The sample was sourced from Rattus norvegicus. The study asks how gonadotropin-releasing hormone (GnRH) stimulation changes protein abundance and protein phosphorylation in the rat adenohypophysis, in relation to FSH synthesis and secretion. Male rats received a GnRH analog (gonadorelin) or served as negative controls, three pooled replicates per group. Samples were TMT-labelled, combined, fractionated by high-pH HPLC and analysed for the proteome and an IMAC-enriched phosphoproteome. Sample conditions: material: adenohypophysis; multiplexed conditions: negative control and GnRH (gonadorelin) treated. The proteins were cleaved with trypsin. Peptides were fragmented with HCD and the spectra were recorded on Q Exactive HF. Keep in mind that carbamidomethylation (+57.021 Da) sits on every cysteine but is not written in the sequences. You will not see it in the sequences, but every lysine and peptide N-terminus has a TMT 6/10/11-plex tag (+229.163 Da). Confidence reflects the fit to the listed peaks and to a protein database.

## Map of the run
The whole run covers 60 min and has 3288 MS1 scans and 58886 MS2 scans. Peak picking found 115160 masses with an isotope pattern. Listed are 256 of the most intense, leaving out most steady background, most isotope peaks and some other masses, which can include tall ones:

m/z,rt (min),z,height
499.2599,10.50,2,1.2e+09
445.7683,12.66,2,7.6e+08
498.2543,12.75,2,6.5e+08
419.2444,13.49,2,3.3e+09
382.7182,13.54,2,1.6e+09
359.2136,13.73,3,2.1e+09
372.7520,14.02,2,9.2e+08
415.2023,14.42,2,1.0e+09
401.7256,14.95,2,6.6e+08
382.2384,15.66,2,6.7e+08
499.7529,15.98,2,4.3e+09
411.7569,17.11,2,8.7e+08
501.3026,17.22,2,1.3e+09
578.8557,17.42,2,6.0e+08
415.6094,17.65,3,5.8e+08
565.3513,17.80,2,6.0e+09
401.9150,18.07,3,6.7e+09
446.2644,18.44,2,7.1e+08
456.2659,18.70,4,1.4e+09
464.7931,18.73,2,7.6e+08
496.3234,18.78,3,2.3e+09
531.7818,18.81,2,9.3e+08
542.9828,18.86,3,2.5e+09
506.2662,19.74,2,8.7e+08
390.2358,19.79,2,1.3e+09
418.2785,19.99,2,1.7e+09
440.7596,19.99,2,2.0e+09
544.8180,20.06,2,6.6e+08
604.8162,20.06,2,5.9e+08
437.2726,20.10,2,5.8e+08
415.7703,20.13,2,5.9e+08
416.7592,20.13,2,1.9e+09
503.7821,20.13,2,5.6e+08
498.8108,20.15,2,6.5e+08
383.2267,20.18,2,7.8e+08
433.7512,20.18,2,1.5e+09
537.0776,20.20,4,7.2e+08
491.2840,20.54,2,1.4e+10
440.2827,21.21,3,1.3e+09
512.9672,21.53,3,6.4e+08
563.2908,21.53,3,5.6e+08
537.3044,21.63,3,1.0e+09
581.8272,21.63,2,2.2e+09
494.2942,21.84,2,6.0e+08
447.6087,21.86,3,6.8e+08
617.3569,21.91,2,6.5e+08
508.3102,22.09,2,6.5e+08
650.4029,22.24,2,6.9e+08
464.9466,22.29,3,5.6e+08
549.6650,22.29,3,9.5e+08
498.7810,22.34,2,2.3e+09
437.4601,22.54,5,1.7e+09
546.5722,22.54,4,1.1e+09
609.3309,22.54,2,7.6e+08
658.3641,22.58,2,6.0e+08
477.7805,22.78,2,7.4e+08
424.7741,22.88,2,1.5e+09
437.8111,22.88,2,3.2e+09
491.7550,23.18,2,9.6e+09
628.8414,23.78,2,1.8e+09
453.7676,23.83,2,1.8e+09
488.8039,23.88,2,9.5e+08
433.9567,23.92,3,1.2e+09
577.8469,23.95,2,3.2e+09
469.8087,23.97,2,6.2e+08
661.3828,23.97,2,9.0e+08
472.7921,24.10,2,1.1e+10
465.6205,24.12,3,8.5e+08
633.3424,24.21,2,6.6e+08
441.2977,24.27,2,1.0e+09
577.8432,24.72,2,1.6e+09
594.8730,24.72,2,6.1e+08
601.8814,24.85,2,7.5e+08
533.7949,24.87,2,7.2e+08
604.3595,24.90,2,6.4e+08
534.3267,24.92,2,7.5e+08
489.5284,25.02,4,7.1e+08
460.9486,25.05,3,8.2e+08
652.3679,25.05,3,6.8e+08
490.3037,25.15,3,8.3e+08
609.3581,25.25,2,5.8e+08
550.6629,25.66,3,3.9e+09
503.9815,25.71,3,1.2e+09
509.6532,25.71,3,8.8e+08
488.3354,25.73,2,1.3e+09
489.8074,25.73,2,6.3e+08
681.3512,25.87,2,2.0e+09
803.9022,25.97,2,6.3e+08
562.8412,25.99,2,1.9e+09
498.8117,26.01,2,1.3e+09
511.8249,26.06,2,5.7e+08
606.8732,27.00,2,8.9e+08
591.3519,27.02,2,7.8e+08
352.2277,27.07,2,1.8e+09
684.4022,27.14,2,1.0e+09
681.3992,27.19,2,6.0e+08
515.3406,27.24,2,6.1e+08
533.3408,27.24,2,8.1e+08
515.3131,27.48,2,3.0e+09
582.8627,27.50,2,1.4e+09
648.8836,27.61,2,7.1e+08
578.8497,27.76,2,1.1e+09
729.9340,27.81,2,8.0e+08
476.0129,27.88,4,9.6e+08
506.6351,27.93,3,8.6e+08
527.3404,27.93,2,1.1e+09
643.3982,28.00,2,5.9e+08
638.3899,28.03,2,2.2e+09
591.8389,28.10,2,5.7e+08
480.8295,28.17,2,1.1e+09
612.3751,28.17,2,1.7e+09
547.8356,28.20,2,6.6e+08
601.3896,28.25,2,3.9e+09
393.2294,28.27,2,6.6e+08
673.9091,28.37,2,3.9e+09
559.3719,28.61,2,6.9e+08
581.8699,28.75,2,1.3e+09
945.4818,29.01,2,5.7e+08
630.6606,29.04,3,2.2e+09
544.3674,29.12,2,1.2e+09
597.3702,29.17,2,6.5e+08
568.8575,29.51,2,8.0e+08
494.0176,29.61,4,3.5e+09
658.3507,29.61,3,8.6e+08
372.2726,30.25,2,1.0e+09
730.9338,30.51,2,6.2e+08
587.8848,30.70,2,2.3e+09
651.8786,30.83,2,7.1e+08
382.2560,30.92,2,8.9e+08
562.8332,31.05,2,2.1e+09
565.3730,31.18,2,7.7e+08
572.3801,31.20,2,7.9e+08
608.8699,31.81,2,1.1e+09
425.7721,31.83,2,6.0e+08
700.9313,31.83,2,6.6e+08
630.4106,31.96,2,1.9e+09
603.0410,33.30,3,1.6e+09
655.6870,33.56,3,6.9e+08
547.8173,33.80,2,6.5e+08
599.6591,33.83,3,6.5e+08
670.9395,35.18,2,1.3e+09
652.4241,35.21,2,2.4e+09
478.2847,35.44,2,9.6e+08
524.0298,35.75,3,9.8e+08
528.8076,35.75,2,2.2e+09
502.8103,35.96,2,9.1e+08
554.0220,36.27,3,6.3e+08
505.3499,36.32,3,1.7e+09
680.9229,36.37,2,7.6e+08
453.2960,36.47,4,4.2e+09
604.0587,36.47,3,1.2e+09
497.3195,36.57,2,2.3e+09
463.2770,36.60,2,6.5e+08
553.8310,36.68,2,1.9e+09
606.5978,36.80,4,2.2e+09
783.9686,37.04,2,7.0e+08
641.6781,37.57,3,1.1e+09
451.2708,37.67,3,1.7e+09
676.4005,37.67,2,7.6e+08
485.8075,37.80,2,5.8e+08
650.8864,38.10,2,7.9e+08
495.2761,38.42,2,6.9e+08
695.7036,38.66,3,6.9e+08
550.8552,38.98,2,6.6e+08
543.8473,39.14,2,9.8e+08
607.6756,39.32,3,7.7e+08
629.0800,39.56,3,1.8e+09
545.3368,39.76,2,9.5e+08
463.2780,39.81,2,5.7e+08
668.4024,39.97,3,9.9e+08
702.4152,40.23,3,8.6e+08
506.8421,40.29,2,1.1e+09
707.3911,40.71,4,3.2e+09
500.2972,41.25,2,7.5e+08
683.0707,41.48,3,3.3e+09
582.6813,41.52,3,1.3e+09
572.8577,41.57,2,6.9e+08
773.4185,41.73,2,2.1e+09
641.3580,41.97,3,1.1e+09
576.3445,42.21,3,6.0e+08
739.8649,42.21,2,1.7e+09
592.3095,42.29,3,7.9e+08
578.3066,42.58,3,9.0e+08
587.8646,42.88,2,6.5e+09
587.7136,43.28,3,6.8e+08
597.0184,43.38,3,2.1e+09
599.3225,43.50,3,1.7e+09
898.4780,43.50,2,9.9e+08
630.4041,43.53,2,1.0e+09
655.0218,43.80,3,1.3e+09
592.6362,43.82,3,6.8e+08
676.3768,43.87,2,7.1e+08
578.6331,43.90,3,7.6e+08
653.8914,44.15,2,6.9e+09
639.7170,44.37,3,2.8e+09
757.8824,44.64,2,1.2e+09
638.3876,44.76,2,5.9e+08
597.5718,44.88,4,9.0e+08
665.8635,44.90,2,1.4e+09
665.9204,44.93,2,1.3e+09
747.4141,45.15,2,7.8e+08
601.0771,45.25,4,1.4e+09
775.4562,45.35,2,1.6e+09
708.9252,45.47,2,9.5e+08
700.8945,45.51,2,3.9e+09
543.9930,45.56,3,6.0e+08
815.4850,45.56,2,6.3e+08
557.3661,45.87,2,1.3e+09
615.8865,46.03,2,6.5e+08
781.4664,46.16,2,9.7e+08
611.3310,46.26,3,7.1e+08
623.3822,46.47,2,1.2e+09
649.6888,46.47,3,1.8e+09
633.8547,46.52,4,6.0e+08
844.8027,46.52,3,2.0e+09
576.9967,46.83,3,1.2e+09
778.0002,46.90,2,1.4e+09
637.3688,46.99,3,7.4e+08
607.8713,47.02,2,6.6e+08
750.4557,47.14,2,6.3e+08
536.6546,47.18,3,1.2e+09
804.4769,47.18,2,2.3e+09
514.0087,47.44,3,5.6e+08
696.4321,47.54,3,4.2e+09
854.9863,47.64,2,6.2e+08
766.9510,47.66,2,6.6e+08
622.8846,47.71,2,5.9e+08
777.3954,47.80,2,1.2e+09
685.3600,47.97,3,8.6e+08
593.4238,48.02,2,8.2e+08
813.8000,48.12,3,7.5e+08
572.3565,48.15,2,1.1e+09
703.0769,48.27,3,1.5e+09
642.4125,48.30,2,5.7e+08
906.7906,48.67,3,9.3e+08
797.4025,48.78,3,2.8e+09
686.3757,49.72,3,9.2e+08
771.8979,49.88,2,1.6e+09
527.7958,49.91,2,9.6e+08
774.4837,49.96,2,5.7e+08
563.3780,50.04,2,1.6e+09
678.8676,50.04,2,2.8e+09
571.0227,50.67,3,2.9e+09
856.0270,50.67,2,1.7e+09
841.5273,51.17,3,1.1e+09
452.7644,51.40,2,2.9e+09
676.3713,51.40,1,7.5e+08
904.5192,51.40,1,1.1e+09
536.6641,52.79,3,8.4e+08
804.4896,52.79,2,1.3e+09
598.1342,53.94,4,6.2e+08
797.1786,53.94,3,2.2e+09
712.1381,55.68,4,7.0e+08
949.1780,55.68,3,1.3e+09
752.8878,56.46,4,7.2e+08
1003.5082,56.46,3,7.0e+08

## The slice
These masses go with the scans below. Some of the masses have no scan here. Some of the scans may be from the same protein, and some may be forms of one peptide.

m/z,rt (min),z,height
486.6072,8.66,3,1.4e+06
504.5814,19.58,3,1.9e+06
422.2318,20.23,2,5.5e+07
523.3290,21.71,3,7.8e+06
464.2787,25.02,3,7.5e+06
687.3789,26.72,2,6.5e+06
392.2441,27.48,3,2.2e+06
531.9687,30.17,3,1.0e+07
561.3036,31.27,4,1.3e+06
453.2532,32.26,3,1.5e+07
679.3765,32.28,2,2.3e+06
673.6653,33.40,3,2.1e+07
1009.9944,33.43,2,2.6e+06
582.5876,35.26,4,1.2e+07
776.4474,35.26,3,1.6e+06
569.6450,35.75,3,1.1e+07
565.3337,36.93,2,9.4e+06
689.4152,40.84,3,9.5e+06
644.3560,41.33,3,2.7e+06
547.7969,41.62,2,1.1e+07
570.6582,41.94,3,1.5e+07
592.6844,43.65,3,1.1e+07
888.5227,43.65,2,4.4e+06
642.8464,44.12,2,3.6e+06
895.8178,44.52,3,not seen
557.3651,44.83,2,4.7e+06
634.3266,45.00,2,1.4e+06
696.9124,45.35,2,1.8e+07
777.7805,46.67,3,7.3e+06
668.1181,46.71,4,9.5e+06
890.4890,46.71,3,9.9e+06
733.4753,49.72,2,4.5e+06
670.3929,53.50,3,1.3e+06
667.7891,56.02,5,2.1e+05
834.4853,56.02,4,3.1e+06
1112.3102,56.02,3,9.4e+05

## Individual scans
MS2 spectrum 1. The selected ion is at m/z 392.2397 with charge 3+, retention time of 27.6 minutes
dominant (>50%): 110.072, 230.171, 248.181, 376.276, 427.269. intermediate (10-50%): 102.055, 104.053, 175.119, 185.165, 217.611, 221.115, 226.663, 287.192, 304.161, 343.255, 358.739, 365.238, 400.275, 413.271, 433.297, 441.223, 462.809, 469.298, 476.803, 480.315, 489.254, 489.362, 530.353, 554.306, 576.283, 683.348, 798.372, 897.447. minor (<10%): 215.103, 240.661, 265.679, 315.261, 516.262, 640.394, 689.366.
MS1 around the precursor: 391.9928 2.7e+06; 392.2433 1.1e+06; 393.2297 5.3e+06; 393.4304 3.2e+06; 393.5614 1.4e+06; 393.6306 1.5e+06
Best candidate: GLMNPGK - 90%
From: D-lactate dehydrogenase (cytochrome) (Ldhd, A0ABK0LS46)
Peak identities: 104.053 imm. M; 230.171 tag ion; 265.679 y3^2; 287.192 b1; 376.276 y1; 400.275 b2; 433.297 y2; 530.353 y3

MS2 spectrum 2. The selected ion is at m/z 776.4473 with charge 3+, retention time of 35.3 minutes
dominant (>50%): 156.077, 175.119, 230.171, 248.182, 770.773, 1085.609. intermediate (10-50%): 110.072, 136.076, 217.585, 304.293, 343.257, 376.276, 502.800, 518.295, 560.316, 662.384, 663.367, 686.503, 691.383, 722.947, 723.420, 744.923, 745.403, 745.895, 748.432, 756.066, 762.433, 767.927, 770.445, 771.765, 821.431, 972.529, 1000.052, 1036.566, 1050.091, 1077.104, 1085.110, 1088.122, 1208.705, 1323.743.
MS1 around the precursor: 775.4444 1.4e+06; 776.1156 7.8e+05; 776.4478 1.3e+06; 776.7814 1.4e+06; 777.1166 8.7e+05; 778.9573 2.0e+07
Best candidate: VKPYFDDKELTER - 99%
From: Dedicator of cytokinesis 11 (Dock11, A0A0G2JV16)
Peak identities: 136.076 imm. Y; 175.119 y1; 230.171 tag ion; 502.800 y6^2; 518.295 y4; 560.316 y7^2; 662.384 b7^2; 686.503 b2; 770.445 precursor-H2O^3; 770.773 precursor-NH3^3; 821.431 y11^2; 1000.052 y12^2; 1077.104 b12^2; 1208.705 b6; 1323.743 b7

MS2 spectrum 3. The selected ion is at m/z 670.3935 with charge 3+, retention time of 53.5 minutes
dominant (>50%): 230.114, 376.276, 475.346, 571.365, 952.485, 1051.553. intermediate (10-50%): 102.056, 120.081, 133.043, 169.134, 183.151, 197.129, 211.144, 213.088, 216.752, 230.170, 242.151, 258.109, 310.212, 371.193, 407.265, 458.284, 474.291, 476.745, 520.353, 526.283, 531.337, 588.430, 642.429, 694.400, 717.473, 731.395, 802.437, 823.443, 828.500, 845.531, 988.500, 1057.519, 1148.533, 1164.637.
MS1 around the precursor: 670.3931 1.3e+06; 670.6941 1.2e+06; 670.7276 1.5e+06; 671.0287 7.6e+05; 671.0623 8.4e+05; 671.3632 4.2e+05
Best candidate: SLTYEEVLQELVK - 99%
From: Rab11 family-interacting protein 2 (Rab11fip2, A0A8I6A8W0)
Peak identities: 102.056 imm. E; 230.114 int QE-CO; 230.170 tag ion; 242.151 int LQ; 258.109 int QE; 371.193 int LQE; 376.276 y1; 475.346 y2; 531.337 b3; 588.430 y3; 694.400 b4; 717.473 y4; 823.443 b5; 828.500 y5-NH3; 845.531 y5; 952.485 b6; 1051.553 b7; 1164.637 b8

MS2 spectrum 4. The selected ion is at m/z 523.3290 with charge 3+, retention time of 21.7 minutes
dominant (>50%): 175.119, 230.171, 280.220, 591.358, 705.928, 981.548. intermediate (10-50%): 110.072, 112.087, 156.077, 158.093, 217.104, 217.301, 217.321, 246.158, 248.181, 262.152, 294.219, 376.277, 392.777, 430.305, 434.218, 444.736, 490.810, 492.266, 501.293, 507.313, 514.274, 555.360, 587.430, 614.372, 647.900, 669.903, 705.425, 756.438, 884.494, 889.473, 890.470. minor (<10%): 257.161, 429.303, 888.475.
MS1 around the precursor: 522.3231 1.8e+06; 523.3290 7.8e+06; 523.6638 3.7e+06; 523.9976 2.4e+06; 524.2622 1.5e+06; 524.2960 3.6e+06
Best candidate: KPGAGGSPALVR - 99%
From: MAP7 domain-containing protein 1 (Map7d1, A0A8I5ZM56)
Peak identities: 112.087 imm. R-NH3; 158.093 y1-NH3; 175.119 y1; 230.171 tag ion; 257.161 y2-NH3; 294.219 b1^2; 507.313 b7^2; 555.360 y5; 587.430 b1; 591.358 b9^2; 647.900 b10^2; 756.438 y8; 884.494 y10; 981.548 y11

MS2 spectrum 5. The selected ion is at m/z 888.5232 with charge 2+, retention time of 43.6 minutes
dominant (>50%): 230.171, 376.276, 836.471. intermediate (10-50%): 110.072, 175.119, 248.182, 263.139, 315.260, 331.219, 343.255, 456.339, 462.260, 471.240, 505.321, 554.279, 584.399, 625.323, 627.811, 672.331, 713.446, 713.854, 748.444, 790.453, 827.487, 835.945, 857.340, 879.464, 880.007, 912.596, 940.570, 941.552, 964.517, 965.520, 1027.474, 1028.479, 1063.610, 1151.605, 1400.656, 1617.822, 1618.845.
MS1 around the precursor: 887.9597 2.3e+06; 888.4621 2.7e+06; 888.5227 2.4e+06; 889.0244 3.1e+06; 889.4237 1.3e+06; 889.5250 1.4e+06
Best candidate: LLQENIPAYEK - 99%
From: Similar to GPI7 (Predicted) (Pigg, A6KPG3)
Peak identities: 230.171 tag ion; 315.260 a1; 343.255 b1; 376.276 y1; 456.339 b2; 505.321 y2; 584.399 b3; 713.446 b4; 827.487 b5; 836.471 y5; 880.007 precursor-NH3^2; 940.570 b6; 1063.610 y7

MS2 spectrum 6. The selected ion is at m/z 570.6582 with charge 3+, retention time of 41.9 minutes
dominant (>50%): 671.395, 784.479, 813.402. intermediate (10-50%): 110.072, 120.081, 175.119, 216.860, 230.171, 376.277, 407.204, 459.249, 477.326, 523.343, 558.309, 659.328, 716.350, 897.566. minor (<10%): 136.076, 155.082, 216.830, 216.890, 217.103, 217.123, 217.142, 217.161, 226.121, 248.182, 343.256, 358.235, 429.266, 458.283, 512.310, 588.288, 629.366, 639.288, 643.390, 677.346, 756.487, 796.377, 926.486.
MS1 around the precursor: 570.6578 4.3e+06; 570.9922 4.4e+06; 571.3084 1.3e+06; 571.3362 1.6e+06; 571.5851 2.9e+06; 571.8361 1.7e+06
Best candidate: QAELLLPGAEFHR - 99%
From: Tripeptidyl-peptidase 1 (Tpp1, Q9EQV6)
Peak identities: 110.072 imm. H; 120.081 imm. F; 155.082 int PG; 175.119 y1; 226.121 int PGA; 230.171 tag ion; 407.204 y7^2; 429.266 b2; 459.249 y3; 558.309 b3; 588.288 y4; 639.288 int PGAEFH; 659.328 y5; 671.395 b4; 716.350 y6; 756.487 a5; 784.479 b5; 796.377 y7-NH3; 813.402 y7; 897.566 b6; 926.486 y8

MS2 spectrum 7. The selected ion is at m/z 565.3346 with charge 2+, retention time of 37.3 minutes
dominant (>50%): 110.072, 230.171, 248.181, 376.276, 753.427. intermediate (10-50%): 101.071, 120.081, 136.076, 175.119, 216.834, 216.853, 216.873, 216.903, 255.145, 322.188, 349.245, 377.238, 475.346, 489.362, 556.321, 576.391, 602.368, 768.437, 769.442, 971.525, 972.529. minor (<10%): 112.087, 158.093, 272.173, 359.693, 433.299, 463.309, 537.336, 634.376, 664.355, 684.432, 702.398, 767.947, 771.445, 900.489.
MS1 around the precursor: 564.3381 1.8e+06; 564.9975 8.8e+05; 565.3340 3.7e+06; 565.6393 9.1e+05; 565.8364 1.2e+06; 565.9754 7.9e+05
Best candidate: FPPLSSPR - 90%
From: Tripeptidyl-peptidase 1 (Tpp1, Q9EQV6)
Peak identities: 112.087 imm. R-NH3; 120.081 imm. F; 158.093 y1-NH3; 175.119 y1; 230.171 tag ion; 255.145 y2-NH3; 272.173 y2; 349.245 a1; 377.238 b1; 556.321 precursor-H2O^2; 684.432 b4; 753.427 y7

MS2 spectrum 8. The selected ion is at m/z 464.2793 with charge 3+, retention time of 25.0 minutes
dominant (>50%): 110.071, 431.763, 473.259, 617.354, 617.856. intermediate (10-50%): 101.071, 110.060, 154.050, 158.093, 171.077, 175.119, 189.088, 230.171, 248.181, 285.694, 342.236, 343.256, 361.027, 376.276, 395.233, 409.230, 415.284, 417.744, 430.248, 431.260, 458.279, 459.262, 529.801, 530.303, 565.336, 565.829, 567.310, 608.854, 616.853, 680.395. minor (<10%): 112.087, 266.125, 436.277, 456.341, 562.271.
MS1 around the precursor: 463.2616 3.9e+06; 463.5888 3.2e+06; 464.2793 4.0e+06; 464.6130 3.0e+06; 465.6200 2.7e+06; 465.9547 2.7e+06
Best candidate: KIEWNSR - 85%; alternatively KLHEYSR - 5%
From: TLC domain containing 4 (Tlcd4, D4AAE5)
Peak identities for the first candidate: 112.087 imm. R-NH3; 158.093 y1-NH3; 175.119 y1; 230.171 tag ion; 415.284 b3^2; 458.279 precursor-H2O^3; 562.271 y4; 565.336 b5^2; 608.854 b6^2

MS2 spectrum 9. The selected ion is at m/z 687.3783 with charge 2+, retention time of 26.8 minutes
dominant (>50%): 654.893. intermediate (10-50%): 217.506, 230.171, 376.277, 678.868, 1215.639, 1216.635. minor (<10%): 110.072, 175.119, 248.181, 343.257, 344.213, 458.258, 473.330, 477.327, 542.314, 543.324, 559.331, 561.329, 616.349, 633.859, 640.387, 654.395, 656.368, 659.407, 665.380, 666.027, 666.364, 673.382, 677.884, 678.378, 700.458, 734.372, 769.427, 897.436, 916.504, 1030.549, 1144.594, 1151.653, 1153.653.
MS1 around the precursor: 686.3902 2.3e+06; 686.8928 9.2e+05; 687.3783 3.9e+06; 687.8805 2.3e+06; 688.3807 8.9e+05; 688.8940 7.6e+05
Best candidate: NNFEYTK - 99%
From: Dedicator of cytokinesis 11 (Dock11, A0A0G2JV16)
Peak identities: 230.171 tag ion; 344.213 b1; 376.277 y1; 458.258 b2; 477.327 y2; 640.387 y3; 678.378 precursor-H2O^2; 678.868 precursor-NH3^2; 734.372 b4; 769.427 y4; 897.436 b5; 916.504 y5; 1030.549 y6

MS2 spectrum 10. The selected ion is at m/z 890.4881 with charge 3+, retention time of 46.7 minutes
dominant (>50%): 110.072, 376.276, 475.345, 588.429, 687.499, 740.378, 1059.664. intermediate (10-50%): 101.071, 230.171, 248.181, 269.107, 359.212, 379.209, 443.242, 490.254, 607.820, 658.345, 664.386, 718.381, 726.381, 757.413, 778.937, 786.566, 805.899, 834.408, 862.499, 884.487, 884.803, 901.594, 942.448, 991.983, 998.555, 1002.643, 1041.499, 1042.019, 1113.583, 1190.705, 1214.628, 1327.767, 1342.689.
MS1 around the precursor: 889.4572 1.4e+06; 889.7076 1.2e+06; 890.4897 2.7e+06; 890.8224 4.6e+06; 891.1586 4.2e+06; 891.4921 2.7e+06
Best candidate: EMPAVQLDTQHMGTDVVIVK - 99%
From: SPRY domain-containing protein 7 (Spryd7, Q5M7T2)
Peak identities: 101.071 imm. Q; 110.072 imm. H; 230.171 tag ion; 269.107 int HM; 359.212 b1; 376.276 y1; 475.345 y2; 490.254 b2; 588.429 y3; 658.345 b4; 664.386 y10^2; 687.499 y4; 740.378 b11^2; 757.413 b5; 778.937 y12^2; 786.566 y5; 805.899 b12^2; 834.408 b13^2; 884.487 precursor-H2O^3; 884.803 precursor-NH3^3; 901.594 y6; 942.448 b15^2; 991.983 b16^2; 998.555 b7; 1002.643 y7; 1059.664 y8; 1113.583 b8; 1190.705 y9; 1214.628 b9; 1327.767 y10; 1342.689 b10

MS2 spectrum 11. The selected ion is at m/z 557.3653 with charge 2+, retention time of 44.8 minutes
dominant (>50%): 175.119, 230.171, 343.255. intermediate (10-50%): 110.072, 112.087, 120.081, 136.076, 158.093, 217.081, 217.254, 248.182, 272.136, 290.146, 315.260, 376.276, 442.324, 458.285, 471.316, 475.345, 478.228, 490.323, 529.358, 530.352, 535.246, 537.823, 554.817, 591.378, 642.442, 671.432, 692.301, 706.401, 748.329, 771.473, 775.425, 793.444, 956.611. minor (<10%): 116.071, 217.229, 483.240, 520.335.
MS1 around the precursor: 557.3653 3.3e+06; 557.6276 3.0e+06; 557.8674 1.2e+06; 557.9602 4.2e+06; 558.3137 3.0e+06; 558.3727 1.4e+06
Best candidate: LVSLPLSR - 95%
From: Chromatin accessibility complex subunit 1 (Chrac1, A0ABK0LIV5)
Peak identities: 112.087 imm. R-NH3; 158.093 y1-NH3; 175.119 y1; 230.171 tag ion; 315.260 a1; 343.255 b1; 442.324 b2; 529.358 b3; 642.442 b4; 771.473 y7

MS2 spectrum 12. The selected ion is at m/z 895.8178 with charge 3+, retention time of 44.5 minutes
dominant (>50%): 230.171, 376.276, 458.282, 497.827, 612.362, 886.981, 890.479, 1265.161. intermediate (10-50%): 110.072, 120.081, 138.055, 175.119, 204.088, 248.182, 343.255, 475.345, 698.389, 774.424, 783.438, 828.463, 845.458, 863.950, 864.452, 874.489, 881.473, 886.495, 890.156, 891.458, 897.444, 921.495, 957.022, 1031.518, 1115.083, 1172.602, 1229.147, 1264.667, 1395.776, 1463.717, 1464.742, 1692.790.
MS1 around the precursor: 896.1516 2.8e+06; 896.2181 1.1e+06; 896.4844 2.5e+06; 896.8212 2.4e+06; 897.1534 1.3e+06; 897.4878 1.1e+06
Best candidate: EM(+15.99)PAVQLDTQHMGTDVVIVK - 50%; alternatively GTSPSSATRPQRVIEDRDSQLR - 15%; alternatively EMPAVQLDTQHM(+15.99)GTDVVIVK - 10%; alternatively none of these - 25%
From: SPRY domain-containing protein 7 (Spryd7, Q5M7T2), if the peptide is right
Peak identities for the first candidate: 110.072 imm. H; 230.171 tag ion; 376.276 y1; 475.345 y2; 874.489 precursor-CH4SO^3; 890.156 precursor-NH3^3; 957.022 y15^2

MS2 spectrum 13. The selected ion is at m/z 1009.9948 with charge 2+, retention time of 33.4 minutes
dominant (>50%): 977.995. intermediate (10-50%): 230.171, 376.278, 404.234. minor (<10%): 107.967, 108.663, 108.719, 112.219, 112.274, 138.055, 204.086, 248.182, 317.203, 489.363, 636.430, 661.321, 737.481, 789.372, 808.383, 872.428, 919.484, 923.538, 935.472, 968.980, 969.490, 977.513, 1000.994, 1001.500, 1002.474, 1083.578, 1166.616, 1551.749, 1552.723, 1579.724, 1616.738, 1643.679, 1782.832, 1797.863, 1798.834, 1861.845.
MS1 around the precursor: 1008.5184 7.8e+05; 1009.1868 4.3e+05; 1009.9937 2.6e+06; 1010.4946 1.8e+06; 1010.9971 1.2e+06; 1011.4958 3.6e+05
Best candidate: SSPCQM(+15.99)CGETFLK - 99%
From: Tetraspanin-31 (Tspan31, Q5U1V9)
Peak identities: 230.171 tag ion; 317.203 b1; 376.278 y1; 404.234 b2; 489.363 y2; 636.430 y3; 661.321 b4; 737.481 y4; 789.372 b5; 808.383 y11^2; 923.538 y6; 977.995 precursor-CH4SO^2; 1000.994 precursor-H2O^2; 1001.500 precursor-H2O^2+i; 1083.578 y7; 1166.616 y8-CH4SO; 1551.749 y11-CH4SO; 1579.724 b12-CH4SO

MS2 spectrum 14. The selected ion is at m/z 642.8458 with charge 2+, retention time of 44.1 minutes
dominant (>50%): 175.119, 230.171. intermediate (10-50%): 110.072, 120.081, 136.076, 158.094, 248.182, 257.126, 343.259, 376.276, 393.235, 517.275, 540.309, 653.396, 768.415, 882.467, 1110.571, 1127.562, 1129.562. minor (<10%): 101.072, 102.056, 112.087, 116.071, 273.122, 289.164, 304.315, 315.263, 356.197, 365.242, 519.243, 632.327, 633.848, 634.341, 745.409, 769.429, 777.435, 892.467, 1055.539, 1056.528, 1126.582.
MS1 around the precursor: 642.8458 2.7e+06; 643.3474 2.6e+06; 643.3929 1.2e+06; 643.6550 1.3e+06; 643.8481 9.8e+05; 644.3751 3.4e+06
Best candidate: YFLDNLDR - 99%
From: Guanine nucleotide-binding protein subunit alpha-12 (Gna12, Q63210)
Peak identities: 112.087 imm. R-NH3; 120.081 imm. F; 136.076 imm. Y; 158.094 y1-NH3; 175.119 y1; 230.171 tag ion; 273.122 y2-NH3; 365.242 a1; 393.235 b1; 517.275 y4; 540.309 b2; 768.415 b4; 882.467 b5; 1110.571 b7

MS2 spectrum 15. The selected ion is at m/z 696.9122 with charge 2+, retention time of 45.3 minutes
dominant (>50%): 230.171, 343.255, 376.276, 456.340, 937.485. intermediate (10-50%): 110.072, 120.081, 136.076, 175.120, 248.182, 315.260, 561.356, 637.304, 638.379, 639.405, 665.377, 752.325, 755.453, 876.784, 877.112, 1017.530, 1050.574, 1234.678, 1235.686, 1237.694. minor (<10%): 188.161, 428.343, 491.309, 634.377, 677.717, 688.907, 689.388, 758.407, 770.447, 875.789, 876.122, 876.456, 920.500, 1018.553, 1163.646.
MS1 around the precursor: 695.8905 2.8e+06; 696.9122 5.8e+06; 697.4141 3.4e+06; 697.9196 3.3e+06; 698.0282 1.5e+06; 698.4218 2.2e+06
Best candidate: LLPSDFDK - 99%
From: SH3 domain-containing kinase-binding protein 1 (Sh3kbp1, Q925Q9)
Peak identities: 120.081 imm. F; 230.171 tag ion; 315.260 a1; 343.255 b1; 376.276 y1; 428.343 a2; 456.340 b2; 491.309 y2; 638.379 y3; 755.453 b5; 937.485 y6; 1017.530 b7; 1050.574 y7

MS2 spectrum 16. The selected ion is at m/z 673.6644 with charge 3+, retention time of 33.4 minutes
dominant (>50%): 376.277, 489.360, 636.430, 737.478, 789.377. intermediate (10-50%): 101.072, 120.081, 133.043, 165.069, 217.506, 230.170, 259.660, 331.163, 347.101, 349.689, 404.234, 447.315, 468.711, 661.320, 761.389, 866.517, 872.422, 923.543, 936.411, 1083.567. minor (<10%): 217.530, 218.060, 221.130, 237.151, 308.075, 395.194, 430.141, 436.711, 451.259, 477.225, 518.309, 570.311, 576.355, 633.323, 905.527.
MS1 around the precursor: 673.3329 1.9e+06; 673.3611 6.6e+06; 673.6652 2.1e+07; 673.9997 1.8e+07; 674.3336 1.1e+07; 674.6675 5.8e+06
The same neutral mass as scan 13, in a different charge state and at about the same time. Recurring here: scan 13's b4, b5, y1, y2, y3, y4, y6 and y7.
Best candidate: SSPCQM(+15.99)CGETFLK - 99%
From: Tetraspanin-31 (Tspan31, Q5U1V9)
Peak identities: 101.072 imm. Q; 120.081 imm. F; 133.043 imm. C(cam); 218.060 int CG; 230.170 tag ion; 308.075 int M(+15.99)C; 347.101 int CGE; 376.277 y1; 404.234 b2; 489.360 y2; 633.323 a4; 636.430 y3; 661.320 b4; 737.478 y4; 789.377 b5; 866.517 y5; 905.527 y6-H2O; 923.543 y6; 936.411 b6; 1083.567 y7

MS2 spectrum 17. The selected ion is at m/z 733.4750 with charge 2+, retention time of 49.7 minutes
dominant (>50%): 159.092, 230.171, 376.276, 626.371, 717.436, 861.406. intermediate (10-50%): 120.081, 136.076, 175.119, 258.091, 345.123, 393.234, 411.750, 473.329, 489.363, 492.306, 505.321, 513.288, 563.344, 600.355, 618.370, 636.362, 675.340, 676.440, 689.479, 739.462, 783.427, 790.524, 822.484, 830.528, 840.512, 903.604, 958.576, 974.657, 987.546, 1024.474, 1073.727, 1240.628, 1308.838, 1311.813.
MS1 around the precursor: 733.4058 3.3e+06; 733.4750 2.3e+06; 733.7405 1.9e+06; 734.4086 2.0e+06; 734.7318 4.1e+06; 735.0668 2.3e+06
Best candidate: YVALTSLLK - 99%
From: AP-1 complex subunit gamma (Ap1g1, A0A8I5Y697)
Peak identities: 136.076 imm. Y; 230.171 tag ion; 376.276 y1; 393.234 b1; 489.363 y2; 492.306 b2; 563.344 b3; 689.479 y4; 790.524 y5; 903.604 y6; 974.657 y7; 1073.727 y8

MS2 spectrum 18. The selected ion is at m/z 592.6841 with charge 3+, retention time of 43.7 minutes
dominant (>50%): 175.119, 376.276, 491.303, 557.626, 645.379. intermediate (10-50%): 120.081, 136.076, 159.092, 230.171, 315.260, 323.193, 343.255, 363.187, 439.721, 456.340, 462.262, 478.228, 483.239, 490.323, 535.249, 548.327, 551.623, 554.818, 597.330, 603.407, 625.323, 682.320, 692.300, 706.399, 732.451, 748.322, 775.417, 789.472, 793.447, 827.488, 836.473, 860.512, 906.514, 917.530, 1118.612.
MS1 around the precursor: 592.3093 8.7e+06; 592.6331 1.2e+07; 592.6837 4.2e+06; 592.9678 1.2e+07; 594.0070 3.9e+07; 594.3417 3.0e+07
The same neutral mass as scan 5, in a different charge state and at about the same time. Shared peaks include that scan's b1, b2, b5, y1 and y5.
Best candidate: LLQENIPAYEK - 99%
From: Similar to GPI7 (Predicted) (Pigg, A6KPG3)
Peak identities: 136.076 imm. Y; 230.171 tag ion; 315.260 a1; 343.255 b1; 376.276 y1; 456.340 b2; 827.488 b5; 836.473 y5

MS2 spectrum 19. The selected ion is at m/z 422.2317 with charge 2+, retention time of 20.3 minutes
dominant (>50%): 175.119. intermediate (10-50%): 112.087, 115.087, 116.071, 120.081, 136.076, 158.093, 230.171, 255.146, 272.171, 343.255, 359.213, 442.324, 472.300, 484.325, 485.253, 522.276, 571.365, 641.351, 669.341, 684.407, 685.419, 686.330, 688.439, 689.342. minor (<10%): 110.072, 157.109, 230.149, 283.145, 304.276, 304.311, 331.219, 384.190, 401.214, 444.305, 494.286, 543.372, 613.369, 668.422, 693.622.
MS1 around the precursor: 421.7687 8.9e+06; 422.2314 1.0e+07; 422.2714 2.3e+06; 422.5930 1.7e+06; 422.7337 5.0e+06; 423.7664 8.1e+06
Best candidate: no reliable match

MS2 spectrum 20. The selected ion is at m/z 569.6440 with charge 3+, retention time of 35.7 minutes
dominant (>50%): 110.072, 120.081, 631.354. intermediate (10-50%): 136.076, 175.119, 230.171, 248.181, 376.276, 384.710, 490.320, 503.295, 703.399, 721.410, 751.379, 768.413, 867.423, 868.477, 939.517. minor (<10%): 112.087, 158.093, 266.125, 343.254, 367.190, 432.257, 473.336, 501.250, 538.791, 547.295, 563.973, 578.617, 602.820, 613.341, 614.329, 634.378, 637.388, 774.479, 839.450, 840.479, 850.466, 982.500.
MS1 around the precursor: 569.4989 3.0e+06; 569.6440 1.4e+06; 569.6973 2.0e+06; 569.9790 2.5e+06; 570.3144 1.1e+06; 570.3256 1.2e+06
Best candidate: LFGSSFAHQASVAR - 99%
From: Tripeptidyl-peptidase 1 (Tpp1, Q9EQV6)
Peak identities: 110.072 imm. H; 112.087 imm. R-NH3; 120.081 imm. F; 158.093 y1-NH3; 175.119 y1; 230.171 tag ion; 266.125 int HQ; 343.254 b1; 384.710 y7^2; 432.257 y4; 490.320 b2; 503.295 y5; 538.791 b8^2; 563.973 precursor-NH3^3; 602.820 b9^2; 613.341 y6-H2O; 614.329 y6-NH3; 631.354 y6; 634.378 b4; 703.399 b5-H2O; 721.410 b5; 751.379 y7-NH3; 768.413 y7; 839.450 y8; 840.479 a6; 850.466 b6-H2O; 868.477 b6; 939.517 b7

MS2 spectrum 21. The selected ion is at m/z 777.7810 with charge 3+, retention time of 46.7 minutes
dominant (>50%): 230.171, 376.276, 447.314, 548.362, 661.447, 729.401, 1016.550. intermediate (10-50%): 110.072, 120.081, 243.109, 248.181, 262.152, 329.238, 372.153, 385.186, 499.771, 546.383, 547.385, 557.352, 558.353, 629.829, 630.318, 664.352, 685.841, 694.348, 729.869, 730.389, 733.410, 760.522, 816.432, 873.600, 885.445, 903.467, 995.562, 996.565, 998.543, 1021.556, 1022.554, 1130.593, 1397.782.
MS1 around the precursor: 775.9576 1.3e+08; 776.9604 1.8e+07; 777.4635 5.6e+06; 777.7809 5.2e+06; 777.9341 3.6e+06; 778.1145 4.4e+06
Best candidate: SSPEVSSINQEALVLTAK - 99%
From: Chromatin accessibility complex subunit 1 (Chrac1, A0ABK0LIV5)
Peak identities: 230.171 tag ion; 243.109 int NQ; 372.153 int NQE; 376.276 y1; 447.314 y2; 548.362 y3; 661.447 y4; 729.401 b5; 760.522 y5; 816.432 b6; 873.600 y6; 903.467 b7; 998.543 b8-H2O; 1016.550 b8; 1130.593 b9

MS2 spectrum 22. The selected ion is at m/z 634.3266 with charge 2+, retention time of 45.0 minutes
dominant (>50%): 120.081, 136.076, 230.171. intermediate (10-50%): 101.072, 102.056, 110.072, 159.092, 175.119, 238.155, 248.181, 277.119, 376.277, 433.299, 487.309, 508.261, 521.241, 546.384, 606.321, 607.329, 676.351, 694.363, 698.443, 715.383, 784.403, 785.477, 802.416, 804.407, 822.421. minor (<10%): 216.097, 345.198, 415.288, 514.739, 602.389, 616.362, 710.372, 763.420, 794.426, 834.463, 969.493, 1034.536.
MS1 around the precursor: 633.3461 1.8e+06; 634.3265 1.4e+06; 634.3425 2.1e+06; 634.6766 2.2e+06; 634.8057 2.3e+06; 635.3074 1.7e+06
Best candidate: no confident match

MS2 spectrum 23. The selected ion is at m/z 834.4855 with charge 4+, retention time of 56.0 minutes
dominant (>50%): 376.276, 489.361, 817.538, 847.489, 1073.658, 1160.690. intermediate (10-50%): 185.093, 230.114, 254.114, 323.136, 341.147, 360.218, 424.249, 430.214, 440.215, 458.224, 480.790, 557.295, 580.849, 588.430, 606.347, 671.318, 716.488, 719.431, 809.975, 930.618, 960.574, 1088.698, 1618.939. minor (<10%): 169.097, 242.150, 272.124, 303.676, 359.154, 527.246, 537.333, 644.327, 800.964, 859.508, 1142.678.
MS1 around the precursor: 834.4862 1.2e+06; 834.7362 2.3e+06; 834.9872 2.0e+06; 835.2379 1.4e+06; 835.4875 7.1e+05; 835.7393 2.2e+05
Best candidate: TFQLQLLSPSSSVVPAFNTGTITQVIK - 99%
From: AP-1 complex subunit gamma (Ap1g1, A0A8I5Y697)
Peak identities: 169.097 int PA; 185.093 int SP; 230.114 int TQ; 242.150 int QL; 254.114 int SPS-H2O; 272.124 int SPS; 359.154 int SPSS; 376.276 y1; 458.224 int PSSSV; 489.361 y2; 557.295 int PSSSVV; 588.430 y3; 606.347 b3; 716.488 y4; 719.431 b4; 800.964 y13-H2O^2; 809.975 y13^2; 817.538 y5; 847.489 b5; 859.508 y14^2; 930.618 y6; 960.574 b6; 1073.658 b7; 1088.698 y8; 1142.678 b8-H2O; 1160.690 b8; 1618.939 y13

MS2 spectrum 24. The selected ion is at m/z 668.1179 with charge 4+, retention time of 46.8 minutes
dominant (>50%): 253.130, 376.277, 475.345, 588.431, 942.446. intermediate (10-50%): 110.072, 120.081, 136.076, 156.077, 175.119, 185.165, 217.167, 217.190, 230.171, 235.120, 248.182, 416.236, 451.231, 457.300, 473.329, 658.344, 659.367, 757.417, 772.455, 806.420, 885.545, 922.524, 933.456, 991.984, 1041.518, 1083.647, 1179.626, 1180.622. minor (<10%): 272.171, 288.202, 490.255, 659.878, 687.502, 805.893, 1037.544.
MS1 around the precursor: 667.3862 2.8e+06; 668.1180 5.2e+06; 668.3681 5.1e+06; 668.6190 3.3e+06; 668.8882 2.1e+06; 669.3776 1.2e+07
Same neutral mass as scan 10, at another charge and at about the same time. Shared peaks include that scan's b5, b12^2, b15^2, b16^2, y1, y2, y3 and y4.
Best candidate: EMPAVQLDTQHMGTDVVIVK - 90%
From: SPRY domain-containing protein 7 (Spryd7, Q5M7T2)
Peak identities: 110.072 imm. H; 230.171 tag ion; 376.277 y1; 475.345 y2; 490.255 b2; 588.431 y3; 658.344 b4; 687.502 y4; 757.417 b5; 805.893 b12^2; 942.446 b15^2; 991.984 b16^2; 1041.518 b17^2

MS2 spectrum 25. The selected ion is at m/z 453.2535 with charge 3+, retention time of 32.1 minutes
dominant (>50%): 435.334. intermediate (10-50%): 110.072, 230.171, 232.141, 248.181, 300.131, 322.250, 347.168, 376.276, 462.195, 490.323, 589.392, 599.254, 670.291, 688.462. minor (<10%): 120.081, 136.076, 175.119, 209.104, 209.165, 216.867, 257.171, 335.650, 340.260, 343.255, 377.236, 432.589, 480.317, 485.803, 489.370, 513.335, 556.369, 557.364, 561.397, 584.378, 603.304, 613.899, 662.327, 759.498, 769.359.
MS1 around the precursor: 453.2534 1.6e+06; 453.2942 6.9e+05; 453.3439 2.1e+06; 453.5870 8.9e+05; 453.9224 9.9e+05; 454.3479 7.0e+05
Best candidate: FLVVAHDDGR - 99%
From: Fascin (Fscn1, P85845)
Peak identities: 110.072 imm. H; 120.081 imm. F; 175.119 y1; 209.104 int AH; 230.171 tag ion; 232.141 y2; 300.131 y5^2; 335.650 y6^2; 347.168 y3; 377.236 b1; 462.195 y4; 490.323 b2; 561.397 a3; 589.392 b3; 599.254 y5; 670.291 y6; 688.462 b4; 759.498 b5; 769.359 y7

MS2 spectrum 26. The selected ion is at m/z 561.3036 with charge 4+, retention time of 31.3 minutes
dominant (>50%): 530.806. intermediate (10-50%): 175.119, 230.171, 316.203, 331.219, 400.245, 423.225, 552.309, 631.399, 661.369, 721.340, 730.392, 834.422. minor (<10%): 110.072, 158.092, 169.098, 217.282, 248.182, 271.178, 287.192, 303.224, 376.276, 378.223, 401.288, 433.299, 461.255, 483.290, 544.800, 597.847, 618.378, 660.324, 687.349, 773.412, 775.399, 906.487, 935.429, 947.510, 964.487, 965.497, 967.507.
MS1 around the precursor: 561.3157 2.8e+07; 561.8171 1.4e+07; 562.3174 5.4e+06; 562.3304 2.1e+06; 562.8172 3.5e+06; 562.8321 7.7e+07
Best candidate: ICGTGGCLASAPLHQNK - 90%
From: SPRY domain-containing protein 7 (Spryd7, Q5M7T2)
Peak identities: 110.072 imm. H; 230.171 tag ion; 376.276 y1; 378.223 y4^2; 483.290 y6^2; 597.847 y9^2; 618.378 y3; 775.399 b6; 935.429 b7

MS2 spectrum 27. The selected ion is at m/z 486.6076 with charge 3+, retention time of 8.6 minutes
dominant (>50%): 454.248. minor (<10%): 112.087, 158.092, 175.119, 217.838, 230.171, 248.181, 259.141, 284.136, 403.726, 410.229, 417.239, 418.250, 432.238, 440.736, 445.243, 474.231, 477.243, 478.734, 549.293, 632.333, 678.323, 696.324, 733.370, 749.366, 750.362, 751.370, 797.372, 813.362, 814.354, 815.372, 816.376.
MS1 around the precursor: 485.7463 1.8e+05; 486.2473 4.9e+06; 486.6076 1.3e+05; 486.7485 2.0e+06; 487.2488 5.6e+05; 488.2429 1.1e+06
Best candidate: no peptide assigned

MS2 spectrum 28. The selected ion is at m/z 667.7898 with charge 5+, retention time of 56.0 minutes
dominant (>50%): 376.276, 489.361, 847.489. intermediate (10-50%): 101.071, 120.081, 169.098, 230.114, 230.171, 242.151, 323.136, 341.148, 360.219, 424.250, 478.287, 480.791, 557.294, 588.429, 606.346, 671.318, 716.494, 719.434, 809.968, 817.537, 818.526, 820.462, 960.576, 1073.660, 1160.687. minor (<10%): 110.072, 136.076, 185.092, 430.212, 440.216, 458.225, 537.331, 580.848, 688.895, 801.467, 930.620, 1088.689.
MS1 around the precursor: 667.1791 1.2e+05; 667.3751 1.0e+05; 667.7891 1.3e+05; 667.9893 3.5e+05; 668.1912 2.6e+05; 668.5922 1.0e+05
Same neutral mass as scan 23, at another charge and at about the same time. Recurring here: that scan's y1, y2, y3, y4, y5, y6, y8 and y13^2.
Best candidate: TFQLQLLSPSSSVVPAFNTGTITQVIK - 99%
From: AP-1 complex subunit gamma (Ap1g1, A0A8I5Y697)
Peak identities: 101.071 imm. Q; 120.081 imm. F; 169.098 int PA; 185.092 int SP; 230.114 int TQ; 230.171 tag ion; 242.151 int QL; 376.276 y1; 430.212 int PAFN; 458.225 int PSSSV; 478.287 b2; 489.361 y2; 557.294 int PSSSVV; 588.429 y3; 606.346 b3; 716.494 y4; 719.434 b4; 801.467 y13-NH3^2; 809.968 y13^2; 817.537 y5; 847.489 b5; 930.620 y6; 960.576 b6; 1073.660 b7; 1088.689 y8; 1160.687 b8

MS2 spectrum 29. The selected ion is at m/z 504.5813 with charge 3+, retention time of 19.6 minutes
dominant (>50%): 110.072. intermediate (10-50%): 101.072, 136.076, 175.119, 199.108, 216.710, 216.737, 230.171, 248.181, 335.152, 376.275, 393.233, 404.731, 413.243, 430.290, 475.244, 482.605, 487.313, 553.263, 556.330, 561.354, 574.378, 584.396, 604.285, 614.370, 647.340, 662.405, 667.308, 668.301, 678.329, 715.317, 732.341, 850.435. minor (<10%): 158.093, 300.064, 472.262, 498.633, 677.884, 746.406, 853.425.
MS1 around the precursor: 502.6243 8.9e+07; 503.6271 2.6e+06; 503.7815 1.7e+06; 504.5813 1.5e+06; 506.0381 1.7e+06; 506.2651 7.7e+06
Best candidate: YCNLQEYHR - 99%
From: Interferon-induced protein with tetratricopeptide repeats 3 (Ifit3, A0ABK0M1M6)
Peak identities: 101.072 imm. Q; 110.072 imm. H; 136.076 imm. Y; 158.093 y1-NH3; 175.119 y1; 230.171 tag ion; 393.233 b1; 475.244 y3; 553.263 b2; 604.285 y4; 667.308 b3; 715.317 y5-NH3; 732.341 y5

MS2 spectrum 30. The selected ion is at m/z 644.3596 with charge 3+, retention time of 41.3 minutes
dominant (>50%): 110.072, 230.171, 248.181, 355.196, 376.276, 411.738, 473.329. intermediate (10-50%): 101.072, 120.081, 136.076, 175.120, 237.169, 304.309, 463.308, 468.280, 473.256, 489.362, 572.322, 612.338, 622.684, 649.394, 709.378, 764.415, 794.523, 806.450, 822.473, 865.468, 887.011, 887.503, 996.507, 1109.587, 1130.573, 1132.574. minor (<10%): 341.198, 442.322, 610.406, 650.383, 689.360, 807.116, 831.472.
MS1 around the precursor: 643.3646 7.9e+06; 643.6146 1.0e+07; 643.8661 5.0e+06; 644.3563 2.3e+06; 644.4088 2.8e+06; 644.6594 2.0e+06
Best candidate: QDVHLLMTN(+0.98)CIK - 99%
From: AP-1 complex subunit gamma (Ap1g1, A0A8I5Y697)
Peak identities: 101.072 imm. Q; 110.072 imm. H; 230.171 tag ion; 355.196 b4^2; 376.276 y1; 411.738 b5^2; 468.280 b6^2; 473.256 b2; 489.362 y2; 572.322 b3; 649.394 y3; 709.378 b4; 764.415 y4; 822.473 b5; 865.468 y5; 996.507 y6; 1109.587 y7

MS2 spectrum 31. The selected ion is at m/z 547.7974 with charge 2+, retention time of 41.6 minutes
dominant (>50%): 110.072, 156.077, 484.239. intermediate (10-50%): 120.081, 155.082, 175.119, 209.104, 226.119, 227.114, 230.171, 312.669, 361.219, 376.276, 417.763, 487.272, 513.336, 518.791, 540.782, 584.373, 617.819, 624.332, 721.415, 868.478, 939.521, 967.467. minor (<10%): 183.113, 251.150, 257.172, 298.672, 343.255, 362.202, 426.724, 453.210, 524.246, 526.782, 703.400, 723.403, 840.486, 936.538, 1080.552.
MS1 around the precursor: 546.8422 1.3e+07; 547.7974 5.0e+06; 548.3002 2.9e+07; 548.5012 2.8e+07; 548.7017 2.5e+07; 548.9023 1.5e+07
Against scan 20, the neutral mass is about 612.33 Da lighter. The peaks in common include that scan's b1, b5, b6 and b7. Moved by the same mass: scan 20's y8 to 227.114 (y2 here).
Best candidate: LFGSSFAH - 95%
From: Tripeptidyl-peptidase 1 (Tpp1, Q9EQV6)
Peak identities: 110.072 imm. H; 120.081 imm. F; 156.077 y1; 209.104 y2-H2O; 227.114 y2; 230.171 tag ion; 343.255 b1; 703.400 b5-H2O; 721.415 b5; 840.486 a6; 868.478 b6; 939.521 b7

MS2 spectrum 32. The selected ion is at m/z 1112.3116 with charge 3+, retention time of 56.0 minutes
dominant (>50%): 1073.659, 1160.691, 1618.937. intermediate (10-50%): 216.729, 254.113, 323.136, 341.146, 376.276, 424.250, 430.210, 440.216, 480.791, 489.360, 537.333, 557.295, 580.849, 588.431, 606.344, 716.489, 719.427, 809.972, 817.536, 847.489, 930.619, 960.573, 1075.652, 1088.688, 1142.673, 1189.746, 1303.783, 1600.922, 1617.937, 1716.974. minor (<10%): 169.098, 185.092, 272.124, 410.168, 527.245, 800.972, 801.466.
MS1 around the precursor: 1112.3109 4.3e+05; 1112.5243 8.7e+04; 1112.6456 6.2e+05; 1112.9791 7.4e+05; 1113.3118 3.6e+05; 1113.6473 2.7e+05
The same neutral mass as scan 23, in a different charge state and at about the same time. Recurring here: that scan's y2, y3, y4, y5, y6, y8, y13 and y13^2.
Best candidate: TFQLQLLSPSSSVVPAFNTGTITQVIK - 99%
From: AP-1 complex subunit gamma (Ap1g1, A0A8I5Y697)
Peak identities: 169.098 int PA; 185.092 int SP; 254.113 int SPS-H2O; 272.124 int SPS; 376.276 y1; 430.210 int PAFN; 489.360 y2; 557.295 int PSSSVV; 588.431 y3; 606.344 b3; 716.489 y4; 719.427 b4; 800.972 y13-H2O^2; 801.466 y13-NH3^2; 809.972 y13^2; 817.536 y5; 847.489 b5; 930.619 y6; 960.573 b6; 1073.659 b7; 1088.688 y8; 1142.673 b8-H2O; 1160.691 b8; 1189.746 y9; 1303.783 y10; 1600.922 y13-H2O; 1618.937 y13; 1716.974 b14

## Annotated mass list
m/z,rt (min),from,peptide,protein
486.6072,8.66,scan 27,no label,-
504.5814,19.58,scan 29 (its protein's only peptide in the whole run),YCNLQEYHR,Ifit3 (rests on one peptide)
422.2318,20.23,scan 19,no label,-
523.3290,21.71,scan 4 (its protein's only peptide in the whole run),KPGAGGSPALVR,Map7d1 (rests on one peptide)
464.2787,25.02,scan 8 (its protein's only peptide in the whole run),KIEWNSR,Tlcd4 (rests on one peptide)
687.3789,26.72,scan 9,NNFEYTK,Dock11
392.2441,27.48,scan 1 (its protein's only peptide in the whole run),GLMNPGK,Ldhd (rests on one peptide)
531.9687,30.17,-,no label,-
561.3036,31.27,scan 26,ICGTGGCLASAPLHQNK,Spryd7
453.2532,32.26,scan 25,FLVVAHDDGR,Fscn1
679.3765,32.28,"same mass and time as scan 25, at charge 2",FLVVAHDDGR,Fscn1
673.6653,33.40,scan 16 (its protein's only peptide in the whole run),SSPCQM(+15.99)CGETFLK,Tspan31 (rests on one peptide)
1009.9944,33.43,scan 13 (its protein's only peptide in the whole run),SSPCQM(+15.99)CGETFLK,Tspan31 (rests on one peptide)
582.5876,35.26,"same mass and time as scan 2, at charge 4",VKPYFDDKELTER,Dock11
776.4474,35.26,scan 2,VKPYFDDKELTER,Dock11
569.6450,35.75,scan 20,LFGSSFAHQASVAR,Tpp1
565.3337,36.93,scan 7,FPPLSSPR,Tpp1
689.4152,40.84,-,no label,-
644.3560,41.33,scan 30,QDVHLLMTN(+0.98)CIK,Ap1g1
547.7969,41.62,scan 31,LFGSSFAH,Tpp1
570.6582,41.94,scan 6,QAELLLPGAEFHR,Tpp1
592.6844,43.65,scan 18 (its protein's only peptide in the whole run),LLQENIPAYEK,Pigg (rests on one peptide)
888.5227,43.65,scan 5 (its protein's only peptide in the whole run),LLQENIPAYEK,Pigg (rests on one peptide)
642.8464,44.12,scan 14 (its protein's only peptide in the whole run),YFLDNLDR,Gna12 (rests on one peptide)
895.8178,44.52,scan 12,EM(+15.99)PAVQLDTQHMGTDVVIVK (uncertain),"Spryd7, if the peptide is right"
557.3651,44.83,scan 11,LVSLPLSR,Chrac1
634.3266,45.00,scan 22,no label,-
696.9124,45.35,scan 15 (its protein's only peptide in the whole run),LLPSDFDK,Sh3kbp1 (rests on one peptide)
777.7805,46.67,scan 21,SSPEVSSINQEALVLTAK,Chrac1
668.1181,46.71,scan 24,EMPAVQLDTQHMGTDVVIVK,Spryd7
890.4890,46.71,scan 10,EMPAVQLDTQHMGTDVVIVK,Spryd7
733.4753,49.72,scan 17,YVALTSLLK,Ap1g1
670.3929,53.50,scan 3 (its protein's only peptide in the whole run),SLTYEEVLQELVK,Rab11fip2 (rests on one peptide)
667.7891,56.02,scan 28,TFQLQLLSPSSSVVPAFNTGTITQVIK,Ap1g1
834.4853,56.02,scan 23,TFQLQLLSPSSSVVPAFNTGTITQVIK,Ap1g1
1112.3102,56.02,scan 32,TFQLQLLSPSSSVVPAFNTGTITQVIK,Ap1g1

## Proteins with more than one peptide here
- Scans 2 and 9: 2 peptides of Dedicator of cytokinesis 11 (Dock11, A0A0G2JV16). These scans cover residues 1524-1530 and 1851-1863 of its 2086 residues.
- Scans 6, 7, 20 and 31: 4 peptides of Tripeptidyl-peptidase 1 (Tpp1, Q9EQV6). These scans cover residues 128-140, 176-183 and 246-259 of its 563 residues.
- Scans 10, 24 and 26: 2 peptides of SPRY domain-containing protein 7 (Spryd7, Q5M7T2). These scans cover residues 24-43 and 48-64 of its 196 residues. Scan 12 may belong here too.
- Scans 11 and 21: 2 peptides of Chromatin accessibility complex subunit 1 (Chrac1, A0ABK0LIV5). These scans cover residues 91-98 and 105-122 of its 203 residues.
- Scans 17, 23, 28, 30 and 32: 3 peptides of AP-1 complex subunit gamma (Ap1g1, A0A8I5Y697). These scans cover residues 125-136, 354-362 and 785-811 of its 850 residues.